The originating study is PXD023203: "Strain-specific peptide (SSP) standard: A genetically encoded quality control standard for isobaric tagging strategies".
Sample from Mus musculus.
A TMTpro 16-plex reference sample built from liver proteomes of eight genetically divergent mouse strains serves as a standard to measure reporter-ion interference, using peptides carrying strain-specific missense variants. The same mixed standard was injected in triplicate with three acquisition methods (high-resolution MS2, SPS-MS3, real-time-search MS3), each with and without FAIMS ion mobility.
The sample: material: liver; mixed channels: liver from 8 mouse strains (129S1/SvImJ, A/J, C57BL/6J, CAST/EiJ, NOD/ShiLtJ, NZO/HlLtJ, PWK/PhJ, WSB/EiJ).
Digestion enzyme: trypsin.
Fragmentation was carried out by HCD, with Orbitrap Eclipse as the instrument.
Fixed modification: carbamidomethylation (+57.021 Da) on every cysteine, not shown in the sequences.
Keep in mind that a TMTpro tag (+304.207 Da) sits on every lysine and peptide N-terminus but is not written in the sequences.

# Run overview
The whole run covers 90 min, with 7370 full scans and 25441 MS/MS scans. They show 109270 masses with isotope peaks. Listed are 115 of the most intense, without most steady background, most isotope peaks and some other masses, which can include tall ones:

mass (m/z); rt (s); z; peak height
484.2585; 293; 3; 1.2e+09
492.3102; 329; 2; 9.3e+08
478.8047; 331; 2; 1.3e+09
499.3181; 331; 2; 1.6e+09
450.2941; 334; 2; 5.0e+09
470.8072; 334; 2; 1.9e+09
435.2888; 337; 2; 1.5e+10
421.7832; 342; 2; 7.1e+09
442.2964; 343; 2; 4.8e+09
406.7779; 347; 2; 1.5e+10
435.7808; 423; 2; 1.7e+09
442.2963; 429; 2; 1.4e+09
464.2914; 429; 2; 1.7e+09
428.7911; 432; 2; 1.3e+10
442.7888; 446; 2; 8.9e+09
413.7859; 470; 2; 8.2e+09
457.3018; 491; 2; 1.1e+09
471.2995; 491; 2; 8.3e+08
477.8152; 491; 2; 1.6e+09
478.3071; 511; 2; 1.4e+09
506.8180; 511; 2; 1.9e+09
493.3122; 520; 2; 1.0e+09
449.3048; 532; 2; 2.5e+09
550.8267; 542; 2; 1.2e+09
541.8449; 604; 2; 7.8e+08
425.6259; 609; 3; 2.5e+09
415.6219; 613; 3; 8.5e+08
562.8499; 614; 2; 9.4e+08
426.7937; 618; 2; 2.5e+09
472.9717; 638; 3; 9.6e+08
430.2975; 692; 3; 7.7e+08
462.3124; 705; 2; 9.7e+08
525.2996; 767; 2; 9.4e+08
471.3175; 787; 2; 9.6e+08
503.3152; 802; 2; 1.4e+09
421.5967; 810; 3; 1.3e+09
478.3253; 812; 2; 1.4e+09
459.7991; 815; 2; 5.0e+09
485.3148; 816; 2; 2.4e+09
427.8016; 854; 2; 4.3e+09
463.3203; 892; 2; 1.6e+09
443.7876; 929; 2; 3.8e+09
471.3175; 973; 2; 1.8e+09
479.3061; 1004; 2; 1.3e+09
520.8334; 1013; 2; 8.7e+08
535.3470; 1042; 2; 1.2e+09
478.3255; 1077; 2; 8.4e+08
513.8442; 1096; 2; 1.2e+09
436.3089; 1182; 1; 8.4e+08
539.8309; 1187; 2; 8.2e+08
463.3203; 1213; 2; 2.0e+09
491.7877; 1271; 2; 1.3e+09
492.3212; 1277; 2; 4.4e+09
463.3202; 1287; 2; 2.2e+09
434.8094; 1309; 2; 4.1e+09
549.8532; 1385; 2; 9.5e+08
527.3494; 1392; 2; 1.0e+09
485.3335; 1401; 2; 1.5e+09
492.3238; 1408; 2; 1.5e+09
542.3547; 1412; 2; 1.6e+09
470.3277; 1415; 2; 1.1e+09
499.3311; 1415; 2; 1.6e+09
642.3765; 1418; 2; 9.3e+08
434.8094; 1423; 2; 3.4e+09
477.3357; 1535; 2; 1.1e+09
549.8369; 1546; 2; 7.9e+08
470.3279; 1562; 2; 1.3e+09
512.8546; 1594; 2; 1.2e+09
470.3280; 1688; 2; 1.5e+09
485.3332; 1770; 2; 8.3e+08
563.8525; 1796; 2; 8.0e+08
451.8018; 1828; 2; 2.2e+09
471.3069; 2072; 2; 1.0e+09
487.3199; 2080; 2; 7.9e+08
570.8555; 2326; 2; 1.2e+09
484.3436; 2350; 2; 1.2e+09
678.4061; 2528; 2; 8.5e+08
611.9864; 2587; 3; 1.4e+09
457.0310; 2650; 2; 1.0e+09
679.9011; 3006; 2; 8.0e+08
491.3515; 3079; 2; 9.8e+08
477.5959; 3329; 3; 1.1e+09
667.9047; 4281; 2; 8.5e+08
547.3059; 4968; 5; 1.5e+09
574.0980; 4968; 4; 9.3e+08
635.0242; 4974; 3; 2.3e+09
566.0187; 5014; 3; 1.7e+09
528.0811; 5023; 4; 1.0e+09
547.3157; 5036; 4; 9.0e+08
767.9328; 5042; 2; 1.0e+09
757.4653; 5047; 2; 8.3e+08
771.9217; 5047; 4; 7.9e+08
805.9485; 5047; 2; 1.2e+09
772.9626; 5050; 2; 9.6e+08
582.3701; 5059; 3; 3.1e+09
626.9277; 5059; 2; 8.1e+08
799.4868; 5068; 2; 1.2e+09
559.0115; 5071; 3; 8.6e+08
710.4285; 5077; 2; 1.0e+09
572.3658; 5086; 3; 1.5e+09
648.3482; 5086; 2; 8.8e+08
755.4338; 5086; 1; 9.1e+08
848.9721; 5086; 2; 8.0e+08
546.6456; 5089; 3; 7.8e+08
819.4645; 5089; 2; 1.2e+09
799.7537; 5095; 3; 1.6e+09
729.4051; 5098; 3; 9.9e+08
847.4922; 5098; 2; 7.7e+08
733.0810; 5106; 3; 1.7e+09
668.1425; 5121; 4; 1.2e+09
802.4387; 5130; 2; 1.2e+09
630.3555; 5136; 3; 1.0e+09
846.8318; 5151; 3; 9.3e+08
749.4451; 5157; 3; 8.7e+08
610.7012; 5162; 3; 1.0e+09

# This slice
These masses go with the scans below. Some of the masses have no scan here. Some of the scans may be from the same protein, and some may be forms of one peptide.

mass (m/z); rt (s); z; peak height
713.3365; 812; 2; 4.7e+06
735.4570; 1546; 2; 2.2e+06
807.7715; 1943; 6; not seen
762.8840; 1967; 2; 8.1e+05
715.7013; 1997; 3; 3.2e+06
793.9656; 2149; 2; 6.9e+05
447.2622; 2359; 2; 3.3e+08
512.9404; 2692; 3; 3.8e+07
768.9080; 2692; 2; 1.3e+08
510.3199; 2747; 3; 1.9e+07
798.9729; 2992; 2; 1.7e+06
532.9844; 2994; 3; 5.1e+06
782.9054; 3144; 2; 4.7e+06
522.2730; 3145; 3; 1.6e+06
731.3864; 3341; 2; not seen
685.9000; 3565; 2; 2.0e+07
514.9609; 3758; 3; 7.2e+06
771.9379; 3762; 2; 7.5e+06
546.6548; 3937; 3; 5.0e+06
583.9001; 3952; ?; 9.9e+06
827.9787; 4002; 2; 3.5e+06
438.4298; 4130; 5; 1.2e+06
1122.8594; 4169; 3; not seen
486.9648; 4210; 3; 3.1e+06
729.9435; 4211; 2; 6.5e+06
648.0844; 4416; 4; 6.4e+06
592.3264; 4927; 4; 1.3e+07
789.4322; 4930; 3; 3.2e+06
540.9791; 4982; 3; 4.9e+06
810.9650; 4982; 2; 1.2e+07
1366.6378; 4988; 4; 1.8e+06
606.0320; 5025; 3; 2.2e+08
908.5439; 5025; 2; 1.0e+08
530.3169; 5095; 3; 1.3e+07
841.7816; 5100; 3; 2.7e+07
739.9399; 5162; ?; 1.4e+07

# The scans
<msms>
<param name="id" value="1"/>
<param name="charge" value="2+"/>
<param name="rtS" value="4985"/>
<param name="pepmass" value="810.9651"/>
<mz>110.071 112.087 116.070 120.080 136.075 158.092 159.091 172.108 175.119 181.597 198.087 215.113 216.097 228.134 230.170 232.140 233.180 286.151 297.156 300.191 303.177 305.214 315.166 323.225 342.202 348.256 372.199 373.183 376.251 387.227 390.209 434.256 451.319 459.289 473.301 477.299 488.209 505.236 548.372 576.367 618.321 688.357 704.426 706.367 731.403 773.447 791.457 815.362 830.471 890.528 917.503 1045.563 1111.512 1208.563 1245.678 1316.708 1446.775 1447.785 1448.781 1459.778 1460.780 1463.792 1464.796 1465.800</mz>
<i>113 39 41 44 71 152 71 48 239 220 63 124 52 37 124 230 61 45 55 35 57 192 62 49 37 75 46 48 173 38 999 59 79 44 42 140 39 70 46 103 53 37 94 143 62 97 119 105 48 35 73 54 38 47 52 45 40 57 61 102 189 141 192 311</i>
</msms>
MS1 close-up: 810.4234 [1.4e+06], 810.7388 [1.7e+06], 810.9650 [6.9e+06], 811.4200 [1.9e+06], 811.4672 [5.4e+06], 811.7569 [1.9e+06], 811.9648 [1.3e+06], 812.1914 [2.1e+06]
Identified fragments: 175.119 y_1+; 232.140 y_2+; 303.177 y_3+; 390.209 y_4+; 505.236 y_5+; 618.321 y_6+; 731.403 y_7+; 830.471 y_8+; 917.503 y_9+; 1045.563 y_10+; 1245.678 y_12+; 376.251 b_1+; 477.299 b_2+; 576.367 b_3+; 704.426 b_4+; 791.457 b_5+; 890.528 b_6+; 158.092 y_1-NH3+; 215.113 y_2-NH3+; 286.151 y_3-NH3+; 372.199 y_4-H2O+; 373.183 y_4-NH3+; 488.209 y_5-NH3+; 459.289 b_2-H2O+; 773.447 b_5-H2O+; 348.256 a_1+; 548.372 a_3+; 198.087 internal-QS-H2O; 216.097 internal-QS; 228.134 internal-VQ; 297.156 internal-VQS-H2O; 300.191 internal-SVL; 315.166 internal-VQS; 342.202 internal-LLD; 112.087 immonium R-NH3; 305.214 cleaved tag
Putative peptide: ATVQSVLLDSAGR
Chance of being right: 99%
Protein: All-trans-retinol 13,14-reductase (Retsat, Q64FW2)

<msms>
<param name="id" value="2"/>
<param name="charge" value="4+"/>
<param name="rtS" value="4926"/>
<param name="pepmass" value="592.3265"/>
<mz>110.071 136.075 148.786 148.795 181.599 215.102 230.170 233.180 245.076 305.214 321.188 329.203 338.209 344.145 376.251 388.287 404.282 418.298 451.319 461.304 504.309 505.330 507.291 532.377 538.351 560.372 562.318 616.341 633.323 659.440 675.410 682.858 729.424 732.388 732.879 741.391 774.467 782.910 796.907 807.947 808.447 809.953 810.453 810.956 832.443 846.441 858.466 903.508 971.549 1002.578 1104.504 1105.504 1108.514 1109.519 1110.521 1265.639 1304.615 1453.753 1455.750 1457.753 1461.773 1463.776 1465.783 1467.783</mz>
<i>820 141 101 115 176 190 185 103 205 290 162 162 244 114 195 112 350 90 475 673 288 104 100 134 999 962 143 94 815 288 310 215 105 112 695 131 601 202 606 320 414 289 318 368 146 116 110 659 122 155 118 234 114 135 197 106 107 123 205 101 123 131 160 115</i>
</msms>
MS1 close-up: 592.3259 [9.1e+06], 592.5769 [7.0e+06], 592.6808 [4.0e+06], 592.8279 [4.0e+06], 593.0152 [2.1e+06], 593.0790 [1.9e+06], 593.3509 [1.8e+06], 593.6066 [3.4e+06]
Identified fragments: 451.319 y_1+; 538.351 y_2+; 675.410 y_3+; 338.209 y_3++; 1265.639 y_8+; 633.323 y_8++; 682.858 y_9++; 1463.776 y_10+; 732.388 y_10++; 796.907 y_11++; 404.282 b_1+; 461.304 b_2+; 560.372 b_3+; 659.440 b_4+; 774.467 b_5+; 903.508 b_6+; 1002.578 b_7+; 329.203 y_3-H2O++; 532.377 a_3+; 215.102 internal-VD; 245.076 internal-DE; 344.145 internal-VDE; 110.071 immonium H; 305.214 cleaved tag
Putative peptide: VGVVDEVVPEDQVHSK with a sodium ion in place of a proton (+21.982 Da) (unlocalised)
Chance of being right: 90%
Protein: Enoyl-CoA delta isomerase 1, mitochondrial (Eci1, P42125)

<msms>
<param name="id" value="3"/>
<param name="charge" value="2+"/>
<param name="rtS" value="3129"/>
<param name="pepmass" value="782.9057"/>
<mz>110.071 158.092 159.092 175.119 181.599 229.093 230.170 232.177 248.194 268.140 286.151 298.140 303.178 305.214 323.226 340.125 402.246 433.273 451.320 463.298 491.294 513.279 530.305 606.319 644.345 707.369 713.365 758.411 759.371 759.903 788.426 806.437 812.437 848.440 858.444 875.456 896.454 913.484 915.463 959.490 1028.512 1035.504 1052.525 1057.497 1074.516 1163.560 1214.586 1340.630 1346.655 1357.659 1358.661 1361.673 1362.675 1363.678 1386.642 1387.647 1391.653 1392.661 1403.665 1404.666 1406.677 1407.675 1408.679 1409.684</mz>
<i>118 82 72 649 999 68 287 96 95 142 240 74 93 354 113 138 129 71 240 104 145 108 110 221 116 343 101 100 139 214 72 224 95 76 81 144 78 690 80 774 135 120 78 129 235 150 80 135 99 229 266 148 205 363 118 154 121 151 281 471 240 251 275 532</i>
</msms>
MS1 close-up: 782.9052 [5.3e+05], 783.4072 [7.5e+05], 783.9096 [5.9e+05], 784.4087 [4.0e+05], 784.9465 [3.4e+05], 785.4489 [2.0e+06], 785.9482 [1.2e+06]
Identified fragments: 175.119 y_1+; 303.178 y_2+; 402.246 y_3+; 530.305 y_4+; 644.345 y_5+; 759.371 y_6+; 858.444 y_7+; 959.490 y_8+; 1074.516 y_9+; 491.294 b_1+; 606.319 b_2+; 707.369 b_3+; 806.437 b_4+; 1035.504 b_6+; 1163.560 b_7+; 158.092 y_1-NH3+; 286.151 y_2-NH3+; 513.279 y_4-NH3+; 1057.497 y_9-NH3+; 788.426 b_4-H2O+; 463.298 a_1+; 159.092 immonium W; 305.214 cleaved tag
Putative peptide: WDTVS[+27.9949]NQVQR
Chance of being right: 90%
Protein: Regucalcin (Rgn, Q64374)

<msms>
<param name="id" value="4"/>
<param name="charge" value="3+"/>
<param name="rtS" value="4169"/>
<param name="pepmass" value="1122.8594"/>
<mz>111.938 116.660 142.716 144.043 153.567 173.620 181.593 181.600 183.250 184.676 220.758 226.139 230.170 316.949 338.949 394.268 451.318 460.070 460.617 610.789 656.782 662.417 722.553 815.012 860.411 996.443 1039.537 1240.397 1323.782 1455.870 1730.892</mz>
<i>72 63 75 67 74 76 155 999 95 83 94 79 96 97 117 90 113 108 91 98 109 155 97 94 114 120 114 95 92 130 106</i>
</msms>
Identified fragments: none
Putative peptide: unidentified

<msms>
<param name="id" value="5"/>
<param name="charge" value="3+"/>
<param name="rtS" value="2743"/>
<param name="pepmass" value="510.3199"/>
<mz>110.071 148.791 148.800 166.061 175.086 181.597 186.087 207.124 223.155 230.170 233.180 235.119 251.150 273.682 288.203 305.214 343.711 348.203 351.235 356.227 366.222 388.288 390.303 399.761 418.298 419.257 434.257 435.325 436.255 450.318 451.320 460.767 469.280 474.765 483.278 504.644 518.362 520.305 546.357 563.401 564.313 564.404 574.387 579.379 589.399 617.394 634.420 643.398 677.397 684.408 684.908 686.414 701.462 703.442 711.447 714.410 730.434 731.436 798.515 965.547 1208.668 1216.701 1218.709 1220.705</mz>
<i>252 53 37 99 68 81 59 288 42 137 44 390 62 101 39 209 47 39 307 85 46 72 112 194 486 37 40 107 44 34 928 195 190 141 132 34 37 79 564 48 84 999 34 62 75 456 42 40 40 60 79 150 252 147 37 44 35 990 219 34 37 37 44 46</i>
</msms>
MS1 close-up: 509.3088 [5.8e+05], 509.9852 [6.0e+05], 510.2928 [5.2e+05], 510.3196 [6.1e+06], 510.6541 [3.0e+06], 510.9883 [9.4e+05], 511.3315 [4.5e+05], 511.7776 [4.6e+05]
Identified fragments: 451.320 y_1+; 564.404 y_2+; 701.462 y_3+; 351.235 y_3++; 798.515 y_4+; 399.761 y_4++; 418.298 b_1+; 546.357 b_2+; 617.394 b_3+; 731.436 b_4+; 965.547 b_6+; 483.278 b_6++; 714.410 b_4-NH3+; 474.765 b_6-NH3++; 390.303 a_1+; 518.362 a_2+; 589.399 a_3+; 703.442 a_4+; 504.644 precursor-NH3+++; 186.087 internal-AN; 207.124 internal-PH-CO; 223.155 internal-HL-CO; 235.119 internal-PH; 251.150 internal-HL; 348.203 internal-PHL; 110.071 immonium H; 305.214 cleaved tag
Putative peptide: LQANPHLK
Chance of being right: 99%
Protein: Aminoacylase-1 (Acy1, Q99JW2)

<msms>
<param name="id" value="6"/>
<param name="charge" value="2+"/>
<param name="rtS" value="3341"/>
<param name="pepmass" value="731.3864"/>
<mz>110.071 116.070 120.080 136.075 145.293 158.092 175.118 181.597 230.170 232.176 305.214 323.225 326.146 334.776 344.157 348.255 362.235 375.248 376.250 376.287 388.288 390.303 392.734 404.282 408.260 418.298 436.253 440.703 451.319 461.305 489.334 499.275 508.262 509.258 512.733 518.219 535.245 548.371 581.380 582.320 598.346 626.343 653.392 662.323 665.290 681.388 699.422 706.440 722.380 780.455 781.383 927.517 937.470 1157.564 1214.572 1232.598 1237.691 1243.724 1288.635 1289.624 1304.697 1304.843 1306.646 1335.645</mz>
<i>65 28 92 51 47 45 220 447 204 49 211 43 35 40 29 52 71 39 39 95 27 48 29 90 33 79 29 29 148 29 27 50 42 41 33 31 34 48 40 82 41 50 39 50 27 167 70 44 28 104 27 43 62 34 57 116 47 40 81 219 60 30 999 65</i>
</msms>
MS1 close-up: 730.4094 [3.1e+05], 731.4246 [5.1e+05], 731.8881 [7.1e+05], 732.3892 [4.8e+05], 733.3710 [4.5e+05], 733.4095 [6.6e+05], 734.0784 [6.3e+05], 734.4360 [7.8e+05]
Identified fragments: 175.118 y_1+; 535.245 y_5+; 781.383 y_7+; 937.470 y_9+; 362.235 b_1+; 582.320 b_3+; 681.388 b_4+; 780.455 b_5+; 927.517 b_6+; 158.092 y_1-NH3+; 344.157 y_3-NH3+; 518.219 y_5-NH3+; 665.290 y_6-NH3+; 653.392 a_4+; 722.380 precursor-H2O++; 120.080 immonium F; 136.075 immonium Y; 305.214 cleaved tag
Putative peptide: GYGVVFSSGER
Chance of being right: 99%
Protein: Cytochrome P450 2A5 (Cyp2a5, P20852)

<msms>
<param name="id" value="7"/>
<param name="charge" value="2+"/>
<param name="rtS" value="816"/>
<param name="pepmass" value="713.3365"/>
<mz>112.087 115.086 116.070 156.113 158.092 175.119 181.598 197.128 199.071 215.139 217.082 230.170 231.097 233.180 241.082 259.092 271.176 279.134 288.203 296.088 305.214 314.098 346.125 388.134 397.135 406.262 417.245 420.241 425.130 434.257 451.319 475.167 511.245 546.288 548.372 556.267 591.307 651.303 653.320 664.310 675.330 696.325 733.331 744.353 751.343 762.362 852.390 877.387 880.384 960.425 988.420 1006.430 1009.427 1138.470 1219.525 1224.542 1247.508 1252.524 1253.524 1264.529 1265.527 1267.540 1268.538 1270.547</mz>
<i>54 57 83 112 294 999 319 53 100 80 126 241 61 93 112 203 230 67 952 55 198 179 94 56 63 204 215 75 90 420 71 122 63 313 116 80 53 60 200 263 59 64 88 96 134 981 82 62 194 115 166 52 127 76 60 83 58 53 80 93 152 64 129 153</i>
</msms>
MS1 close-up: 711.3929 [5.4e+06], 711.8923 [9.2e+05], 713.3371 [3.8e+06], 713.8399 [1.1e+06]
Identified fragments: 175.119 y_1+; 288.203 y_2+; 417.245 y_3+; 546.288 y_4+; 675.330 y_5+; 762.362 y_6+; 877.387 y_7+; 1006.430 y_8+; 420.241 b_1+; 664.310 b_3+; 751.343 b_4+; 880.384 b_5+; 1009.427 b_6+; 1138.470 b_7+; 158.092 y_1-NH3+; 271.176 y_2-NH3+; 744.353 y_6-H2O+; 988.420 y_8-H2O+; 733.331 b_4-H2O+; 852.390 a_5+; 199.071 internal-SE-H2O; 217.082 internal-SE; 231.097 internal-EE-CO; 241.082 internal-EE-H2O; 259.092 internal-EE; 346.125 internal-SEE; 388.134 internal-EEE; 475.167 internal-SEEE; 112.087 immonium R-NH3; 305.214 cleaved tag
Putative peptide: DT[+27.9949]DSEEEIR
Chance of being right: 90%
Protein: Calmodulin-1 (Calm1, P0DP26) (or a close relative)

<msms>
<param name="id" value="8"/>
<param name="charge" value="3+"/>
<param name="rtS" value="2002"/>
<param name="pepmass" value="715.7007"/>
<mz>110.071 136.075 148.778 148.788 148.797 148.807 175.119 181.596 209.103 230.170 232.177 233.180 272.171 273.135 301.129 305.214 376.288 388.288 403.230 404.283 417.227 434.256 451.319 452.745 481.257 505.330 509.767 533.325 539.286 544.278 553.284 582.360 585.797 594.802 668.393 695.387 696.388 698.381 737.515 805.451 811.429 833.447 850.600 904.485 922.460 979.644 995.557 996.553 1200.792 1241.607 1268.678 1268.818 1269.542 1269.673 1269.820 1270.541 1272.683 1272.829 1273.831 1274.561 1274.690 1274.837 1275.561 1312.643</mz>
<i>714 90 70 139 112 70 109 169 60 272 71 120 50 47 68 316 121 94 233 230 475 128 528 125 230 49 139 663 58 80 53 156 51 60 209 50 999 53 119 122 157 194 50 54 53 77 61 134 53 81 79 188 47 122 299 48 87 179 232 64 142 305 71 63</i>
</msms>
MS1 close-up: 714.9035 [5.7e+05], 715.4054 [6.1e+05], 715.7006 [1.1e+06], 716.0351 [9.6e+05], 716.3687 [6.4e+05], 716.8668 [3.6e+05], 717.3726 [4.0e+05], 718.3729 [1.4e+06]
Identified fragments: 451.319 y_1+; 582.360 y_2+; 811.429 y_4+; 1241.607 y_9+; 1312.643 y_10+; 404.283 b_1+; 533.325 b_2+; 696.388 b_3+; 833.447 b_4+; 417.227 b_4++; 904.485 b_5+; 452.745 b_5++; 481.257 b_6++; 509.767 b_7++; 553.284 b_8++; 922.460 y_5-NH3+; 544.278 b_8-H2O++; 594.802 b_9-H2O++; 376.288 a_1+; 505.330 a_2+; 668.393 a_3+; 805.451 a_4+; 209.103 internal-HA; 273.135 internal-YH-CO; 301.129 internal-YH; 110.071 immonium H; 136.075 immonium Y; 305.214 cleaved tag
Putative peptide: VEYHAGGSTQNS[+27.9949]MK
Chance of being right: 85%
Protein: Adenosine kinase (Adk, P55264)

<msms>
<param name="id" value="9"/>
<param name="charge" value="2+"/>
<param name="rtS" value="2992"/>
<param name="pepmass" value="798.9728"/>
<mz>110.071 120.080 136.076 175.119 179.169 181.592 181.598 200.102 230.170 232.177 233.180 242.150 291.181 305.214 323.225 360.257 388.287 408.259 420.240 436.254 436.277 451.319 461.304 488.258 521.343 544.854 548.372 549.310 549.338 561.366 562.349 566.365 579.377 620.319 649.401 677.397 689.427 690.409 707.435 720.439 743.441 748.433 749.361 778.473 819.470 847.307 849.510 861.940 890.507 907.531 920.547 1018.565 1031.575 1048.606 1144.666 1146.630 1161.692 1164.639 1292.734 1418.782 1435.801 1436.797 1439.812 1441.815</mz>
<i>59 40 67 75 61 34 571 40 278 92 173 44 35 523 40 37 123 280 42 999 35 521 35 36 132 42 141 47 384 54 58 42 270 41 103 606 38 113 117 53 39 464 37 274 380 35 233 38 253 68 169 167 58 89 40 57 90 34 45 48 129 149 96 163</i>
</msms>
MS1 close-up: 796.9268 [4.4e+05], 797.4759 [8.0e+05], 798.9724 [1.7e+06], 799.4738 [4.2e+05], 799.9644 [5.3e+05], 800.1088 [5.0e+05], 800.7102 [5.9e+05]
Identified fragments: 451.319 y_1+; 579.377 y_2+; 707.435 y_3+; 778.473 y_4+; 849.510 y_5+; 920.547 y_6+; 1048.606 y_7+; 1161.692 y_8+; 436.254 b_1+; 549.338 b_2+; 677.397 b_3+; 748.433 b_4+; 819.470 b_5+; 890.507 b_6+; 1018.565 b_7+; 1146.630 b_8+; 561.366 y_2-H2O+; 562.349 y_2-NH3+; 689.427 y_3-H2O+; 690.409 y_3-NH3+; 1031.575 y_7-NH3+; 1144.666 y_8-NH3+; 408.259 a_1+; 521.343 a_2+; 649.401 a_3+; 720.439 a_4+; 200.102 internal-QA; 242.150 internal-IQ; 305.214 cleaved tag
Putative peptide: MIQAAAQQK
Chance of being right: 99%
Protein: Sedoheptulokinase (Shpk, Q9D5J6)

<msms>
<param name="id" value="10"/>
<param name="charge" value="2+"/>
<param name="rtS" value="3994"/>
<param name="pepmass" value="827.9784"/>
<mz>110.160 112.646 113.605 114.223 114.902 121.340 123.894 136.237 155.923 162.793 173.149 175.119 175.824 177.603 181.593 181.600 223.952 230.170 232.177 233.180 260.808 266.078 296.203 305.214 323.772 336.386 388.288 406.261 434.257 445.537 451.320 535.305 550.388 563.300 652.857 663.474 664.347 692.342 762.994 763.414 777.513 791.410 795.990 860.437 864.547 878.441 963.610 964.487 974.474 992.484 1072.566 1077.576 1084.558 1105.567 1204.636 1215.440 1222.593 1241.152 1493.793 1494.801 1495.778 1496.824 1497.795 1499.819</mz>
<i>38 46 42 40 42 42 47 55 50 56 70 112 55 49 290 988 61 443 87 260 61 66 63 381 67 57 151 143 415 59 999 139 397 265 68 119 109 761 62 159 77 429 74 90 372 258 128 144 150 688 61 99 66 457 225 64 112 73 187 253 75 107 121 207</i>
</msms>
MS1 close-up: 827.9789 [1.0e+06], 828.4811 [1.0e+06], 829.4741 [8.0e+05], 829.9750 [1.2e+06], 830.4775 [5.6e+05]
Identified fragments: 451.320 y_1+; 550.388 y_2+; 663.474 y_3+; 777.513 y_4+; 864.547 y_5+; 963.610 y_6+; 434.257 b_1+; 563.300 b_2+; 692.342 b_3+; 791.410 b_4+; 878.441 b_5+; 992.484 b_6+; 1105.567 b_7+; 1204.636 b_8+; 860.437 b_5-H2O+; 974.474 b_6-H2O+; 406.261 a_1+; 535.305 a_2+; 664.347 a_3+; 763.414 a_4+; 964.487 a_6+; 1077.576 a_7+; 305.214 cleaved tag
Putative peptide: EEEVSNLVK
Chance of being right: 99%
Protein: Peroxisomal trans-2-enoyl-CoA reductase (Pecr, Q99MZ7)

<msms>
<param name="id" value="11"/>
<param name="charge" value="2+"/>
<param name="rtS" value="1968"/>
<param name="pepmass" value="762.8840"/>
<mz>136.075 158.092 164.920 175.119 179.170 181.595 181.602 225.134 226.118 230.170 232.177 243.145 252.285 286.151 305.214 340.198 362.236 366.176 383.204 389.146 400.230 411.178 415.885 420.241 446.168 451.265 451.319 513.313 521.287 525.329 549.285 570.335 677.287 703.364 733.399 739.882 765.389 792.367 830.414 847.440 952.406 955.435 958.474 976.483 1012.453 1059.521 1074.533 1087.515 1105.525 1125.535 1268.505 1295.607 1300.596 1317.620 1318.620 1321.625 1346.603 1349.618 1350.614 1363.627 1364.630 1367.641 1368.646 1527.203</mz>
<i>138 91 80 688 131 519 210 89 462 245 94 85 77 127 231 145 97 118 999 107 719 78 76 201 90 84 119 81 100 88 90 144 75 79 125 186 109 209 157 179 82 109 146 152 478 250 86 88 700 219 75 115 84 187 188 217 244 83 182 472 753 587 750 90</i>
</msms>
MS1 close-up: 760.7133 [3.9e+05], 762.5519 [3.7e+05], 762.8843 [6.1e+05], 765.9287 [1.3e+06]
Identified fragments: 175.119 y_1+; 400.230 y_3+; 513.313 y_4+; 570.335 y_5+; 733.399 y_6+; 847.440 y_7+; 976.483 y_8+; 1105.525 y_9+; 420.241 b_1+; 549.285 b_2+; 792.367 b_4+; 955.435 b_5+; 1012.453 b_6+; 1125.535 b_7+; 158.092 y_1-NH3+; 286.151 y_2-NH3+; 383.204 y_3-NH3+; 830.414 y_7-NH3+; 958.474 y_8-H2O+; 1087.515 y_9-H2O+; 521.287 a_2+; 226.118 internal-PQ; 136.075 immonium Y; 305.214 cleaved tag
Putative peptide: DET[+27.9949]NYGIPQR
Chance of being right: 90%
Protein: Small ribosomal subunit protein RACK1 (Rack1, P68040)

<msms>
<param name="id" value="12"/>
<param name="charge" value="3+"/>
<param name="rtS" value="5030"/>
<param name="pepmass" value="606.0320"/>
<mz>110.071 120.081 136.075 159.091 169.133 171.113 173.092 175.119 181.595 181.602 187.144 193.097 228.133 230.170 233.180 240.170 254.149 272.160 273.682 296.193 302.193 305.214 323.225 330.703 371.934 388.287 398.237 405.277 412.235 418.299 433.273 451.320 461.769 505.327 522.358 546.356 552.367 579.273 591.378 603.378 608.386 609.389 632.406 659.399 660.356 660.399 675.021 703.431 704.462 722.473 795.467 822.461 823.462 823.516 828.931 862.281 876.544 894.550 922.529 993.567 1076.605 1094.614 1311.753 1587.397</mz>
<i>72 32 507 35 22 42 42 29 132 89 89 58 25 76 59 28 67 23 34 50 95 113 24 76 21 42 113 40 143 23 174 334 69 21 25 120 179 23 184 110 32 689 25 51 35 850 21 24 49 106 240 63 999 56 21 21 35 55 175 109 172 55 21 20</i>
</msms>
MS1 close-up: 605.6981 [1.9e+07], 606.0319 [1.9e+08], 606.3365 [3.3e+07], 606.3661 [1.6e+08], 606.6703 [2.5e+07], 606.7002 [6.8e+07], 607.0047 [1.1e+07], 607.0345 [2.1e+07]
Identified fragments: 451.320 y_1+; 552.367 y_2+; 609.389 y_3+; 722.473 y_4+; 823.516 y_5+; 894.550 y_6+; 433.273 b_1+; 546.356 b_2+; 603.378 b_3+; 660.399 b_4+; 823.462 b_5+; 922.529 b_6+; 993.567 b_7+; 1094.614 b_8+; 591.378 y_3-H2O+; 296.193 y_3-H2O++; 704.462 y_4-H2O+; 876.544 y_6-H2O+; 1076.605 b_8-H2O+; 405.277 a_1+; 632.406 a_4+; 795.467 a_5+; 171.113 internal-LG; 173.092 internal-AT; 228.133 internal-LGG; 254.149 internal-VAT-H2O; 272.160 internal-VAT; 136.075 immonium Y; 305.214 cleaved tag
Putative peptide: QLGGYVATIGTK
Chance of being right: 99%
Protein: Regucalcin (Rgn, Q64374)

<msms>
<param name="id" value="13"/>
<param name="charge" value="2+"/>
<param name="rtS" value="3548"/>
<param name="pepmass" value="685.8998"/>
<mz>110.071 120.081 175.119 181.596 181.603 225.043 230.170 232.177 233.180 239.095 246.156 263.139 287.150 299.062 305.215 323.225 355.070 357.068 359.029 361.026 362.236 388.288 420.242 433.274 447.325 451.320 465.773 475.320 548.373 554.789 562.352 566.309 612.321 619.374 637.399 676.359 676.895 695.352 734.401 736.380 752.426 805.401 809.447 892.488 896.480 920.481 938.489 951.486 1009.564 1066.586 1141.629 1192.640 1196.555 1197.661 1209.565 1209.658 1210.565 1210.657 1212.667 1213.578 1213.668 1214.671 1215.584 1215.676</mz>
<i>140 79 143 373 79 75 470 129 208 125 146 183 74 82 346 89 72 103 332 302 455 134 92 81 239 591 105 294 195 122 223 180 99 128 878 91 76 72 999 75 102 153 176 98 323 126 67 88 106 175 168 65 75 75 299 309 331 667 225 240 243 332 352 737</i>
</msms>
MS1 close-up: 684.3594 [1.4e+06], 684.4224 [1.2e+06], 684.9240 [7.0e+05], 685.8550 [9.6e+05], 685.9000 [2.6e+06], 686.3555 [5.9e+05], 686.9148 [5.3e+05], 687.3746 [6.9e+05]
Identified fragments: 451.320 y_1+; 637.399 y_2+; 752.426 y_3+; 809.447 y_4+; 896.480 y_5+; 1009.564 y_6+; 362.236 b_1+; 475.320 b_2+; 562.352 b_3+; 619.374 b_4+; 734.401 b_5+; 920.481 b_6+; 447.325 a_2+; 892.488 a_6+; 676.895 precursor-H2O++; 305.215 cleaved tag
Putative peptide: GISGDWK
Chance of being right: 99%
Protein: Sulfotransferase 1 family member D1 (Sult1d1, Q3UZZ6) (or a close relative)

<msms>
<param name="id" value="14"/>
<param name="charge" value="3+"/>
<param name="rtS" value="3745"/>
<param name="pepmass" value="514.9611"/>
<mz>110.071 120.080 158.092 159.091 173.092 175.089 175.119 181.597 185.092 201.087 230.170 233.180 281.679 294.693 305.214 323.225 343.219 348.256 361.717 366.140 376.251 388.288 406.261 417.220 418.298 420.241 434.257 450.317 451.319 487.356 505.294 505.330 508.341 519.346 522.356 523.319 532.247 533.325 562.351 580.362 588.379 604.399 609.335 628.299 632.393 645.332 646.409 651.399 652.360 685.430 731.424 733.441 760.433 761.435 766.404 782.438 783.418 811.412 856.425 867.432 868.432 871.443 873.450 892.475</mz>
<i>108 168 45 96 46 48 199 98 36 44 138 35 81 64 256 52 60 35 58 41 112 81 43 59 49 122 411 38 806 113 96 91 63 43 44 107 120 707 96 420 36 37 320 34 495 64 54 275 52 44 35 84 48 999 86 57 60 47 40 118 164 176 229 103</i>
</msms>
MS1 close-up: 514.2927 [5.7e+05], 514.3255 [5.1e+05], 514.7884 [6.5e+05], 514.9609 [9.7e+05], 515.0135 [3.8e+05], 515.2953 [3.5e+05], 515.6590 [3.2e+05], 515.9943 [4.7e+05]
Identified fragments: 451.319 y_1+; 580.362 y_2+; 651.399 y_3+; 782.438 y_4+; 434.257 b_1+; 533.325 b_2+; 632.393 b_3+; 761.435 b_4+; 892.475 b_5+; 562.351 y_2-H2O+; 281.679 y_2-H2O++; 406.261 a_1+; 505.330 a_2+; 604.399 a_3+; 733.441 a_4+; 173.092 internal-AE-CO; 201.087 internal-AE; 305.214 cleaved tag
Putative peptide: EVVEMAEK
Chance of being right: 99%
Protein: Phytanoyl-CoA dioxygenase, peroxisomal (Phyh, O35386)

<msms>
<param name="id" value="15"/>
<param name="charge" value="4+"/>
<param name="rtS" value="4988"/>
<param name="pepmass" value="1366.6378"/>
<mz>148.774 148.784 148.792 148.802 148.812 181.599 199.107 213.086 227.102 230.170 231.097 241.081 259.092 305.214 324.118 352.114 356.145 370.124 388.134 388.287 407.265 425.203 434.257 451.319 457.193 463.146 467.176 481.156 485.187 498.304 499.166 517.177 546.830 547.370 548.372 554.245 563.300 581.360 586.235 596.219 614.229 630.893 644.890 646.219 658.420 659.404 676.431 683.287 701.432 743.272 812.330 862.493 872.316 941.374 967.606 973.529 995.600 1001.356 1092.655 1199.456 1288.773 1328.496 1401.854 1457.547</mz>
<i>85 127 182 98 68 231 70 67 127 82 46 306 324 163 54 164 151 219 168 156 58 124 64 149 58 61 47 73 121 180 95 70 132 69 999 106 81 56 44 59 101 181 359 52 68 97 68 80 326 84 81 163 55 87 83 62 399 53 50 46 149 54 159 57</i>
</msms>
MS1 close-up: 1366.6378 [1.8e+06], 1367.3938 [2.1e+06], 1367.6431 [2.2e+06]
Identified fragments: 451.319 y_1+; 548.372 y_2+; 676.431 y_3+; 862.493 y_5+; 434.257 b_1+; 563.300 b_2+; 995.600 b_3+; 498.304 b_3++; 1092.655 b_4+; 546.830 b_4++; 1288.773 b_6+; 644.890 b_6++; 1401.854 b_7+; 701.432 b_7++; 658.420 y_3-H2O+; 659.404 y_3-NH3+; 973.529 y_6-NH3+; 967.606 a_3+; 199.107 internal-PT; 213.086 internal-TE-H2O; 227.102 internal-EP; 231.097 internal-TE; 241.081 internal-EE-H2O; 259.092 internal-EE; 356.145 internal-EEP; 370.124 internal-EEE-H2O; 388.134 internal-EEE; 407.265 internal-PPVL; 425.203 internal-PPTE; 457.193 internal-PTEE; 485.187 internal-EEEP; 517.177 internal-EEEE; 554.245 internal-PPTEE; 586.235 internal-PTEEE; 614.229 internal-PEEEE; 683.287 internal-PPTEEE; 743.272 internal-PEEEEE; 305.214 cleaved tag
Putative peptide: EEKPPVLPPTEEEEEEEEEPEEEEEEEEEEEVQGEQPK
Chance of being right: 90%
Protein: a variant or close relative of Glucosidase 2 subunit beta (Prkcsh, O08795)

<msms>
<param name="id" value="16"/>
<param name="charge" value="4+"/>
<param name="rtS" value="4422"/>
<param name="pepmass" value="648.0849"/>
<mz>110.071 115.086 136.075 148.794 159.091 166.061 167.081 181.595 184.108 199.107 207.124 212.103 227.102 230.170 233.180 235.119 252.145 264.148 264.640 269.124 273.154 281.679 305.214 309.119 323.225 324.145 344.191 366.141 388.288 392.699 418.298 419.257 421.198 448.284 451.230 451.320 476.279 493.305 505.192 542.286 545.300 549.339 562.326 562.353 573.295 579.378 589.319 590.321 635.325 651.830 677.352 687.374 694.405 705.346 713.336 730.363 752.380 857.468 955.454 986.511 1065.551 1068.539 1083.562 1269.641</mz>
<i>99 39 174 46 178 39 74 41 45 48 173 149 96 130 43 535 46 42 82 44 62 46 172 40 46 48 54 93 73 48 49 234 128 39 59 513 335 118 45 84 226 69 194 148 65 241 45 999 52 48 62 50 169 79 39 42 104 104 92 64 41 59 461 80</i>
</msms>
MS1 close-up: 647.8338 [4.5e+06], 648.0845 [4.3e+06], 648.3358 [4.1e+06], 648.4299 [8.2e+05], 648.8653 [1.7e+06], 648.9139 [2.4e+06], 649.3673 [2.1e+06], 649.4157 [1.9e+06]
Identified fragments: 451.320 y_1+; 579.378 y_2+; 694.405 y_3+; 857.468 y_4+; 986.511 y_5+; 1083.562 y_6+; 542.286 y_6++; 1269.641 y_7+; 635.325 y_7++; 752.380 y_9++; 419.257 b_1+; 476.279 b_2+; 590.321 b_3+; 687.374 b_4+; 562.353 y_2-NH3+; 281.679 y_2-NH3++; 1065.551 y_6-H2O+; 573.295 b_3-NH3+; 955.454 b_8-NH3+; 1068.539 b_9-NH3+; 651.830 b_11-NH3++; 448.284 a_2+; 562.326 a_3+; 184.108 internal-NP-CO; 199.107 internal-PE-CO; 207.124 internal-PH-CO; 212.103 internal-NP; 227.102 internal-PE; 235.119 internal-PH; 269.124 internal-GNP; 324.145 internal-HW; 421.198 internal-PHW; 505.192 internal-PEYD; 110.071 immonium H; 136.075 immonium Y; 159.091 immonium W; 305.214 cleaved tag
Putative peptide: NGNPNGGGLPHWPEYDQK via the M+1 peak
Chance of being right: 99%
Protein: Carboxylesterase 1D (Ces1d, Q8VCT4)

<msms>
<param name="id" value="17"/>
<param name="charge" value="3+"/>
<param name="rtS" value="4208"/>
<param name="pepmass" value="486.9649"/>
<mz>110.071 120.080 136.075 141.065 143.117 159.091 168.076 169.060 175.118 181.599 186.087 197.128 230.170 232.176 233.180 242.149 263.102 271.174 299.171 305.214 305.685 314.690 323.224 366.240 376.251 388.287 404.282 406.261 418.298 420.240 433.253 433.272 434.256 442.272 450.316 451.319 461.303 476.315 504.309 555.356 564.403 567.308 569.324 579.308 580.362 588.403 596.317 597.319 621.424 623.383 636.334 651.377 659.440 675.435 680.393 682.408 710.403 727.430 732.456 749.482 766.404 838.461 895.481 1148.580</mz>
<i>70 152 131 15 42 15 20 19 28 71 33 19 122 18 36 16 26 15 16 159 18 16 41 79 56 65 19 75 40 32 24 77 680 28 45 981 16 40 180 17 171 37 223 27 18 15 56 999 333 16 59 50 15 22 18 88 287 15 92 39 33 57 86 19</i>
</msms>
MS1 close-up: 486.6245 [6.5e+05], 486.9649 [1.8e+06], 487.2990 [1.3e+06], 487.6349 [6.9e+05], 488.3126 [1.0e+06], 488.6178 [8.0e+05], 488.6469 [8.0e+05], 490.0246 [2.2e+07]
Identified fragments: 451.319 y_1+; 564.403 y_2+; 621.424 y_3+; 749.482 y_4+; 434.256 b_1+; 597.319 b_2+; 710.403 b_3+; 838.461 b_4+; 895.481 b_5+; 732.456 y_4-NH3+; 579.308 b_2-H2O+; 406.261 a_1+; 569.324 a_2+; 682.408 a_3+; 186.087 internal-QG; 242.149 internal-IQ; 299.171 internal-IQG; 136.075 immonium Y; 305.214 cleaved tag
Putative peptide: EYIQGLK
Chance of being right: 99%
Protein: All-trans-retinol 13,14-reductase (Retsat, Q64FW2)

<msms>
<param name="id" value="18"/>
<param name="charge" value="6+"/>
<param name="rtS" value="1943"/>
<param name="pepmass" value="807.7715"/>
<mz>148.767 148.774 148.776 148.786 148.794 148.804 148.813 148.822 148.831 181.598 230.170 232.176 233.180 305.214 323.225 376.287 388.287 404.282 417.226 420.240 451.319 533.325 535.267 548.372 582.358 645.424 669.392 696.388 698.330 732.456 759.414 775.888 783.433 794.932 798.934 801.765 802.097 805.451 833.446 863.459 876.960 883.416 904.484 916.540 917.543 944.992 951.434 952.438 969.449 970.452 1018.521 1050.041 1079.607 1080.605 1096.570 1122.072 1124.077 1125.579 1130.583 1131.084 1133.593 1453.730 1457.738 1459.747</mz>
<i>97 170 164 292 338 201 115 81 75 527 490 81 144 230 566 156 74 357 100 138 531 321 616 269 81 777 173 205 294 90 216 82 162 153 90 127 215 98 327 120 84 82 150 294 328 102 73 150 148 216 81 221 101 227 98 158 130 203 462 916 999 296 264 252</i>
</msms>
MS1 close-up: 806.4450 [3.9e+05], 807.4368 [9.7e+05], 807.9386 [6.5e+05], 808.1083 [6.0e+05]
Identified fragments: none
Putative peptide: no confident match

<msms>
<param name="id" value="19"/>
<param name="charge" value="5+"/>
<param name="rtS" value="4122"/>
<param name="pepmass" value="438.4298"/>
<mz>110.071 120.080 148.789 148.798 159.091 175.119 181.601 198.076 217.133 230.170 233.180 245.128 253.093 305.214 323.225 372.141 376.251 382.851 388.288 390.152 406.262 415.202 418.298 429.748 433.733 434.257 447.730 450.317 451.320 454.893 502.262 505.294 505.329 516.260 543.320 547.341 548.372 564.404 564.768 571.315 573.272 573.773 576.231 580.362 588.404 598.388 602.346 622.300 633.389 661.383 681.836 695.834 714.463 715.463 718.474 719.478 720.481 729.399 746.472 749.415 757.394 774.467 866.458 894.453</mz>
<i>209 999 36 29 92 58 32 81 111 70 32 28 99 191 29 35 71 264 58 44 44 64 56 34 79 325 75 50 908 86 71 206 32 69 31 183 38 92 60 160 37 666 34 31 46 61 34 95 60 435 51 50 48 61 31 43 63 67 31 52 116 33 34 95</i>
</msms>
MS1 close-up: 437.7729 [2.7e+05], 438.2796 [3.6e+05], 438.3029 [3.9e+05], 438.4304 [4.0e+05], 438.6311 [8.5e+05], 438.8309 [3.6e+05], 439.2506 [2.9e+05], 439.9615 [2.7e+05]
Identified fragments: 451.320 y_1+; 598.388 y_2+; 434.257 b_1+; 571.315 b_2+; 757.394 b_3+; 894.453 b_4+; 447.730 b_4++; 516.260 b_5++; 573.773 b_6++; 382.851 b_6+++; 622.300 b_7++; 415.202 b_7+++; 695.834 b_8++; 564.768 b_6-H2O++; 406.262 a_1+; 543.320 a_2+; 729.399 a_3+; 866.458 a_4+; 217.133 internal-PF-CO; 245.128 internal-PF; 253.093 internal-HD; 390.152 internal-HHD; 576.231 internal-WHHD; 110.071 immonium H; 120.080 immonium F; 159.091 immonium W; 305.214 cleaved tag
Putative peptide: EHWHHDPFEAFK
Chance of being right: 99%
Protein: Aminoacylase-1 (Acy1, Q99JW2)

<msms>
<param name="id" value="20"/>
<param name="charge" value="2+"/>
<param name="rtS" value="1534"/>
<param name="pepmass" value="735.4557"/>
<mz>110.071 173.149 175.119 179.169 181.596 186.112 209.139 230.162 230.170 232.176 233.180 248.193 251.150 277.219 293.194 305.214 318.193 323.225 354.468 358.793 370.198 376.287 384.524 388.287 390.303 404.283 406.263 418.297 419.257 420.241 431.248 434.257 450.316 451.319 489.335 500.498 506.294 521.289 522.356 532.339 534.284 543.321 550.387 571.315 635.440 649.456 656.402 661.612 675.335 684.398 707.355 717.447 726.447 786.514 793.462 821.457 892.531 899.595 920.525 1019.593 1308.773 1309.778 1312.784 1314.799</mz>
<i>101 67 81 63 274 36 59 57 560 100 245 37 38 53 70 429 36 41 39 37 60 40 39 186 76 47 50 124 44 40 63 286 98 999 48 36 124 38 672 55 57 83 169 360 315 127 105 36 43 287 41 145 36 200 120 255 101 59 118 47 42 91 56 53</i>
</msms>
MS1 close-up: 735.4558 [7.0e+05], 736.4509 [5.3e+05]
Identified fragments: 451.319 y_1+; 550.387 y_2+; 649.456 y_3+; 786.514 y_4+; 899.595 y_5+; 434.257 b_1+; 571.315 b_2+; 684.398 b_3+; 821.457 b_4+; 920.525 b_5+; 1019.593 b_6+; 406.263 a_1+; 543.321 a_2+; 656.402 a_3+; 793.462 a_4+; 892.531 a_5+; 726.447 precursor-H2O++; 110.071 immonium H; 305.214 cleaved tag
Putative peptide: EHLHVVK
Chance of being right: 99%
Protein: Protein ERGIC-53 (Lman1, Q9D0F3)

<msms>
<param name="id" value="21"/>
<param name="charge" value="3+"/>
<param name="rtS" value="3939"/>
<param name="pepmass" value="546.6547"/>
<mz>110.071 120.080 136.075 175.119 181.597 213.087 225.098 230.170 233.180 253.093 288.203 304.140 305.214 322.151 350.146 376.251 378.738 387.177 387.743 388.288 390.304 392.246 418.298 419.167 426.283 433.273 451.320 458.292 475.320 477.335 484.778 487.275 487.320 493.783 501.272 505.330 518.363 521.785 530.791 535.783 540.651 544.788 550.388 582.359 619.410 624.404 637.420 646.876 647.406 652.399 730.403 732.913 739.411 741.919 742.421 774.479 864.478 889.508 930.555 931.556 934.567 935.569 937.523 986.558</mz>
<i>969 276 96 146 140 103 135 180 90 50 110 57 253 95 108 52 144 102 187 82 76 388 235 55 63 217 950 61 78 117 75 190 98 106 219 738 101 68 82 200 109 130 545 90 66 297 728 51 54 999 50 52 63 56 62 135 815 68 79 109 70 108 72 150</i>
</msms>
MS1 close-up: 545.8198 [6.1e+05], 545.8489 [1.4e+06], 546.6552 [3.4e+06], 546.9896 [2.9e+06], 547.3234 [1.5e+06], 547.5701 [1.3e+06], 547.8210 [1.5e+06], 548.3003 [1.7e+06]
Identified fragments: 451.320 y_1+; 550.388 y_2+; 637.420 y_3+; 774.479 y_4+; 387.743 y_4++; 889.508 y_5+; 986.558 y_6+; 493.783 y_6++; 392.246 b_1+; 505.330 b_2+; 652.399 b_3+; 864.478 b_5+; 501.272 b_6++; 544.788 b_7++; 619.410 y_3-H2O+; 378.738 y_4-H2O++; 484.778 y_6-H2O++; 487.320 b_2-H2O+; 535.783 b_7-H2O++; 477.335 a_2+; 624.404 a_3+; 540.651 precursor-H2O+++; 213.087 internal-PD; 225.098 internal-HS; 253.093 internal-DH; 350.146 internal-PDH; 110.071 immonium H; 120.080 immonium F; 305.214 cleaved tag
Putative peptide: SLFPDHSVK
Chance of being right: 99%
Protein: Regucalcin (Rgn, Q64374)

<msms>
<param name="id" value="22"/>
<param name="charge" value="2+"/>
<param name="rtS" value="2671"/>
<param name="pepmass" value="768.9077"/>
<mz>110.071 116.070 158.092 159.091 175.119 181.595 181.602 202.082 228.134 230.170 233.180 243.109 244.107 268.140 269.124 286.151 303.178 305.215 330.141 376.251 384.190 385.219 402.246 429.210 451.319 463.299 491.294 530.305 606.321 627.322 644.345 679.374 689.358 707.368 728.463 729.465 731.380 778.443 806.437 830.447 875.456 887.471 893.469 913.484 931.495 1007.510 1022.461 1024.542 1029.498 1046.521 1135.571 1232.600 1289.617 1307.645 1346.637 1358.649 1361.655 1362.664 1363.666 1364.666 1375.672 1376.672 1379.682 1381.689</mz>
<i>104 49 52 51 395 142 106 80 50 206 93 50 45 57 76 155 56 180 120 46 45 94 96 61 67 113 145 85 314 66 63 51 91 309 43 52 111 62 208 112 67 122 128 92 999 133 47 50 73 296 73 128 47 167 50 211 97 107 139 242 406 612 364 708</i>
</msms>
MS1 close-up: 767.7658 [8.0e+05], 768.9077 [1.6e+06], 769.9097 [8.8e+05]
Relative to scan 3, this peptide measures about 28.00 Da lighter. Recurring here: that scan's b_2+, b_3+, b_4+, y_1+, y_2+, y_3+, y_4+ and y_5+. Moved by the same mass: that scan's b_6+ to 1007.510, b_7+ to 1135.571, y_6+ to 731.380, y_7+ to 830.447, y_8+ to 931.495.
Identified fragments: 175.119 y_1+; 303.178 y_2+; 402.246 y_3+; 530.305 y_4+; 644.345 y_5+; 731.380 y_6+; 830.447 y_7+; 931.495 y_8+; 1046.521 y_9+; 491.294 b_1+; 606.321 b_2+; 707.368 b_3+; 806.437 b_4+; 893.469 b_5+; 1007.510 b_6+; 1135.571 b_7+; 158.092 y_1-NH3+; 286.151 y_2-NH3+; 385.219 y_3-NH3+; 627.322 y_5-NH3+; 913.484 y_8-H2O+; 1029.498 y_9-NH3+; 689.358 b_3-H2O+; 875.456 b_5-H2O+; 463.299 a_1+; 679.374 a_3+; 778.443 a_4+; 202.082 internal-SN; 228.134 internal-QV; 243.109 internal-NQ; 330.141 internal-SNQ; 429.210 internal-VSNQ; 159.091 immonium W; 305.215 cleaved tag
Putative peptide: WDTVSNQVQR
Chance of being right: 99%
Protein: Regucalcin (Rgn, Q64374)

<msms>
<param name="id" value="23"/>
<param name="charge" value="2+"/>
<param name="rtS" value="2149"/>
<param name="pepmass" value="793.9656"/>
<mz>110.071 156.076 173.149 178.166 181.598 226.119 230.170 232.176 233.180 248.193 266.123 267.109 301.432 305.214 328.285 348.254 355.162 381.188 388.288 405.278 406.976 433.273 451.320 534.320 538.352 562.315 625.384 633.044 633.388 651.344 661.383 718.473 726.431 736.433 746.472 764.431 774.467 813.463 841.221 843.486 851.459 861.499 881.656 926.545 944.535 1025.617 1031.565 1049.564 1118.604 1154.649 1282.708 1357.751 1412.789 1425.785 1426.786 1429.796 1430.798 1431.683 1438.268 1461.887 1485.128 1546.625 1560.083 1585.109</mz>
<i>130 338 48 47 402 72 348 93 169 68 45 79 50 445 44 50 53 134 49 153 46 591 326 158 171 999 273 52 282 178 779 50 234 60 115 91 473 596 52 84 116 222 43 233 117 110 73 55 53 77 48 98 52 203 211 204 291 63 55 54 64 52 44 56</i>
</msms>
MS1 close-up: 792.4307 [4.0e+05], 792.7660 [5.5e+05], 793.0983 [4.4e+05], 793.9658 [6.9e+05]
Identified fragments: 451.320 y_1+; 538.352 y_2+; 625.384 y_3+; 726.431 y_4+; 813.463 y_5+; 926.545 y_6+; 1025.617 y_7+; 1154.649 y_8+; 433.273 b_1+; 562.315 b_2+; 661.383 b_3+; 774.467 b_4+; 861.499 b_5+; 843.486 b_5-H2O+; 944.535 b_6-H2O+; 1031.565 b_7-H2O+; 1118.604 b_8-H2O+; 405.278 a_1+; 534.320 a_2+; 633.388 a_3+; 746.472 a_4+; 305.214 cleaved tag
Putative peptide: QEVISTSSK
Chance of being right: 99%
Protein: Small ribosomal subunit protein RACK1 (Rack1, P68040)

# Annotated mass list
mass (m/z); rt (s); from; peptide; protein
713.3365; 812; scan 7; DT[+27.9949]DSEEEIR; Calm1 (or a close relative)
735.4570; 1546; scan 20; EHLHVVK; Lman1
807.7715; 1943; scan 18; unassigned; -
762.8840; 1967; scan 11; DET[+27.9949]NYGIPQR; Rack1
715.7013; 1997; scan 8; VEYHAGGSTQNS[+27.9949]MK; Adk
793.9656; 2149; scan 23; QEVISTSSK; Rack1
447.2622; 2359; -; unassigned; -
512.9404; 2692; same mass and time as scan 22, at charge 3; WDTVSNQVQR; Rgn
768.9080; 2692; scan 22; WDTVSNQVQR; Rgn
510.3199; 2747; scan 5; LQANPHLK; Acy1
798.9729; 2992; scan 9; MIQAAAQQK; Shpk
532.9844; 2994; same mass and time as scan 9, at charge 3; MIQAAAQQK; Shpk
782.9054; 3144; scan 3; WDTVS[+27.9949]NQVQR; Rgn
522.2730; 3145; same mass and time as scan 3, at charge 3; WDTVS[+27.9949]NQVQR; Rgn
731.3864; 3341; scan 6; GYGVVFSSGER; Cyp2a5
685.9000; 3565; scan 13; GISGDWK; Sult1d1 (or a close relative)
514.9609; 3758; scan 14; EVVEMAEK; Phyh
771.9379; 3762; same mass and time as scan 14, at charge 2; EVVEMAEK; Phyh
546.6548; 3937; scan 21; SLFPDHSVK; Rgn
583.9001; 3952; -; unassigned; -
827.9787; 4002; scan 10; EEEVSNLVK; Pecr
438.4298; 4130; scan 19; EHWHHDPFEAFK; Acy1
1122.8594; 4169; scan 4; unassigned; -
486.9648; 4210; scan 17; EYIQGLK; Retsat
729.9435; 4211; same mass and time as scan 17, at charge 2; EYIQGLK; Retsat
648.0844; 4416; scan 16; NGNPNGGGLPHWPEYDQK via the M+1 peak; Ces1d
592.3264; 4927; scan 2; VGVVDEVVPEDQVHSK and a sodium ion in place of a proton (+21.982 Da), position not fixed by the fragments; Eci1
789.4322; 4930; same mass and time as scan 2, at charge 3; VGVVDEVVPEDQVHSK with a sodium ion in place of a proton (+21.982 Da); the site is not settled; Eci1
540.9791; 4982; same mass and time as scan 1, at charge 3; ATVQSVLLDSAGR; Retsat
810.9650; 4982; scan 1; ATVQSVLLDSAGR; Retsat
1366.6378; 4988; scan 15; EEKPPVLPPTEEEEEEEEEPEEEEEEEEEEEVQGEQPK; a variant or close relative of Prkcsh
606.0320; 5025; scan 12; QLGGYVATIGTK; Rgn
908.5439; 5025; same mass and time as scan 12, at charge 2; QLGGYVATIGTK; Rgn
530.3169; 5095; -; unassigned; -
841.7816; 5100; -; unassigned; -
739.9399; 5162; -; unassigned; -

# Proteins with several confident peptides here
- Scans 1 and 17: 2 peptides of All-trans-retinol 13,14-reductase (Retsat, Q64FW2). These scans cover residues 174-180 and 317-329 of its 609 residues.
- Scans 3, 12, 21 and 22: 3 peptides of Regucalcin (Rgn, Q64374). These scans cover residues 42-51, 65-76 and 136-144 of its 299 residues.
- Scans 5 and 19: 2 peptides of Aminoacylase-1 (Acy1, Q99JW2). These scans cover residues 89-100 and 237-244 of its 408 residues.
- Scans 11 and 23: 2 peptides of Small ribosomal subunit protein RACK1 (Rack1, P68040). These scans cover residues 48-57 and 272-280 of its 317 residues.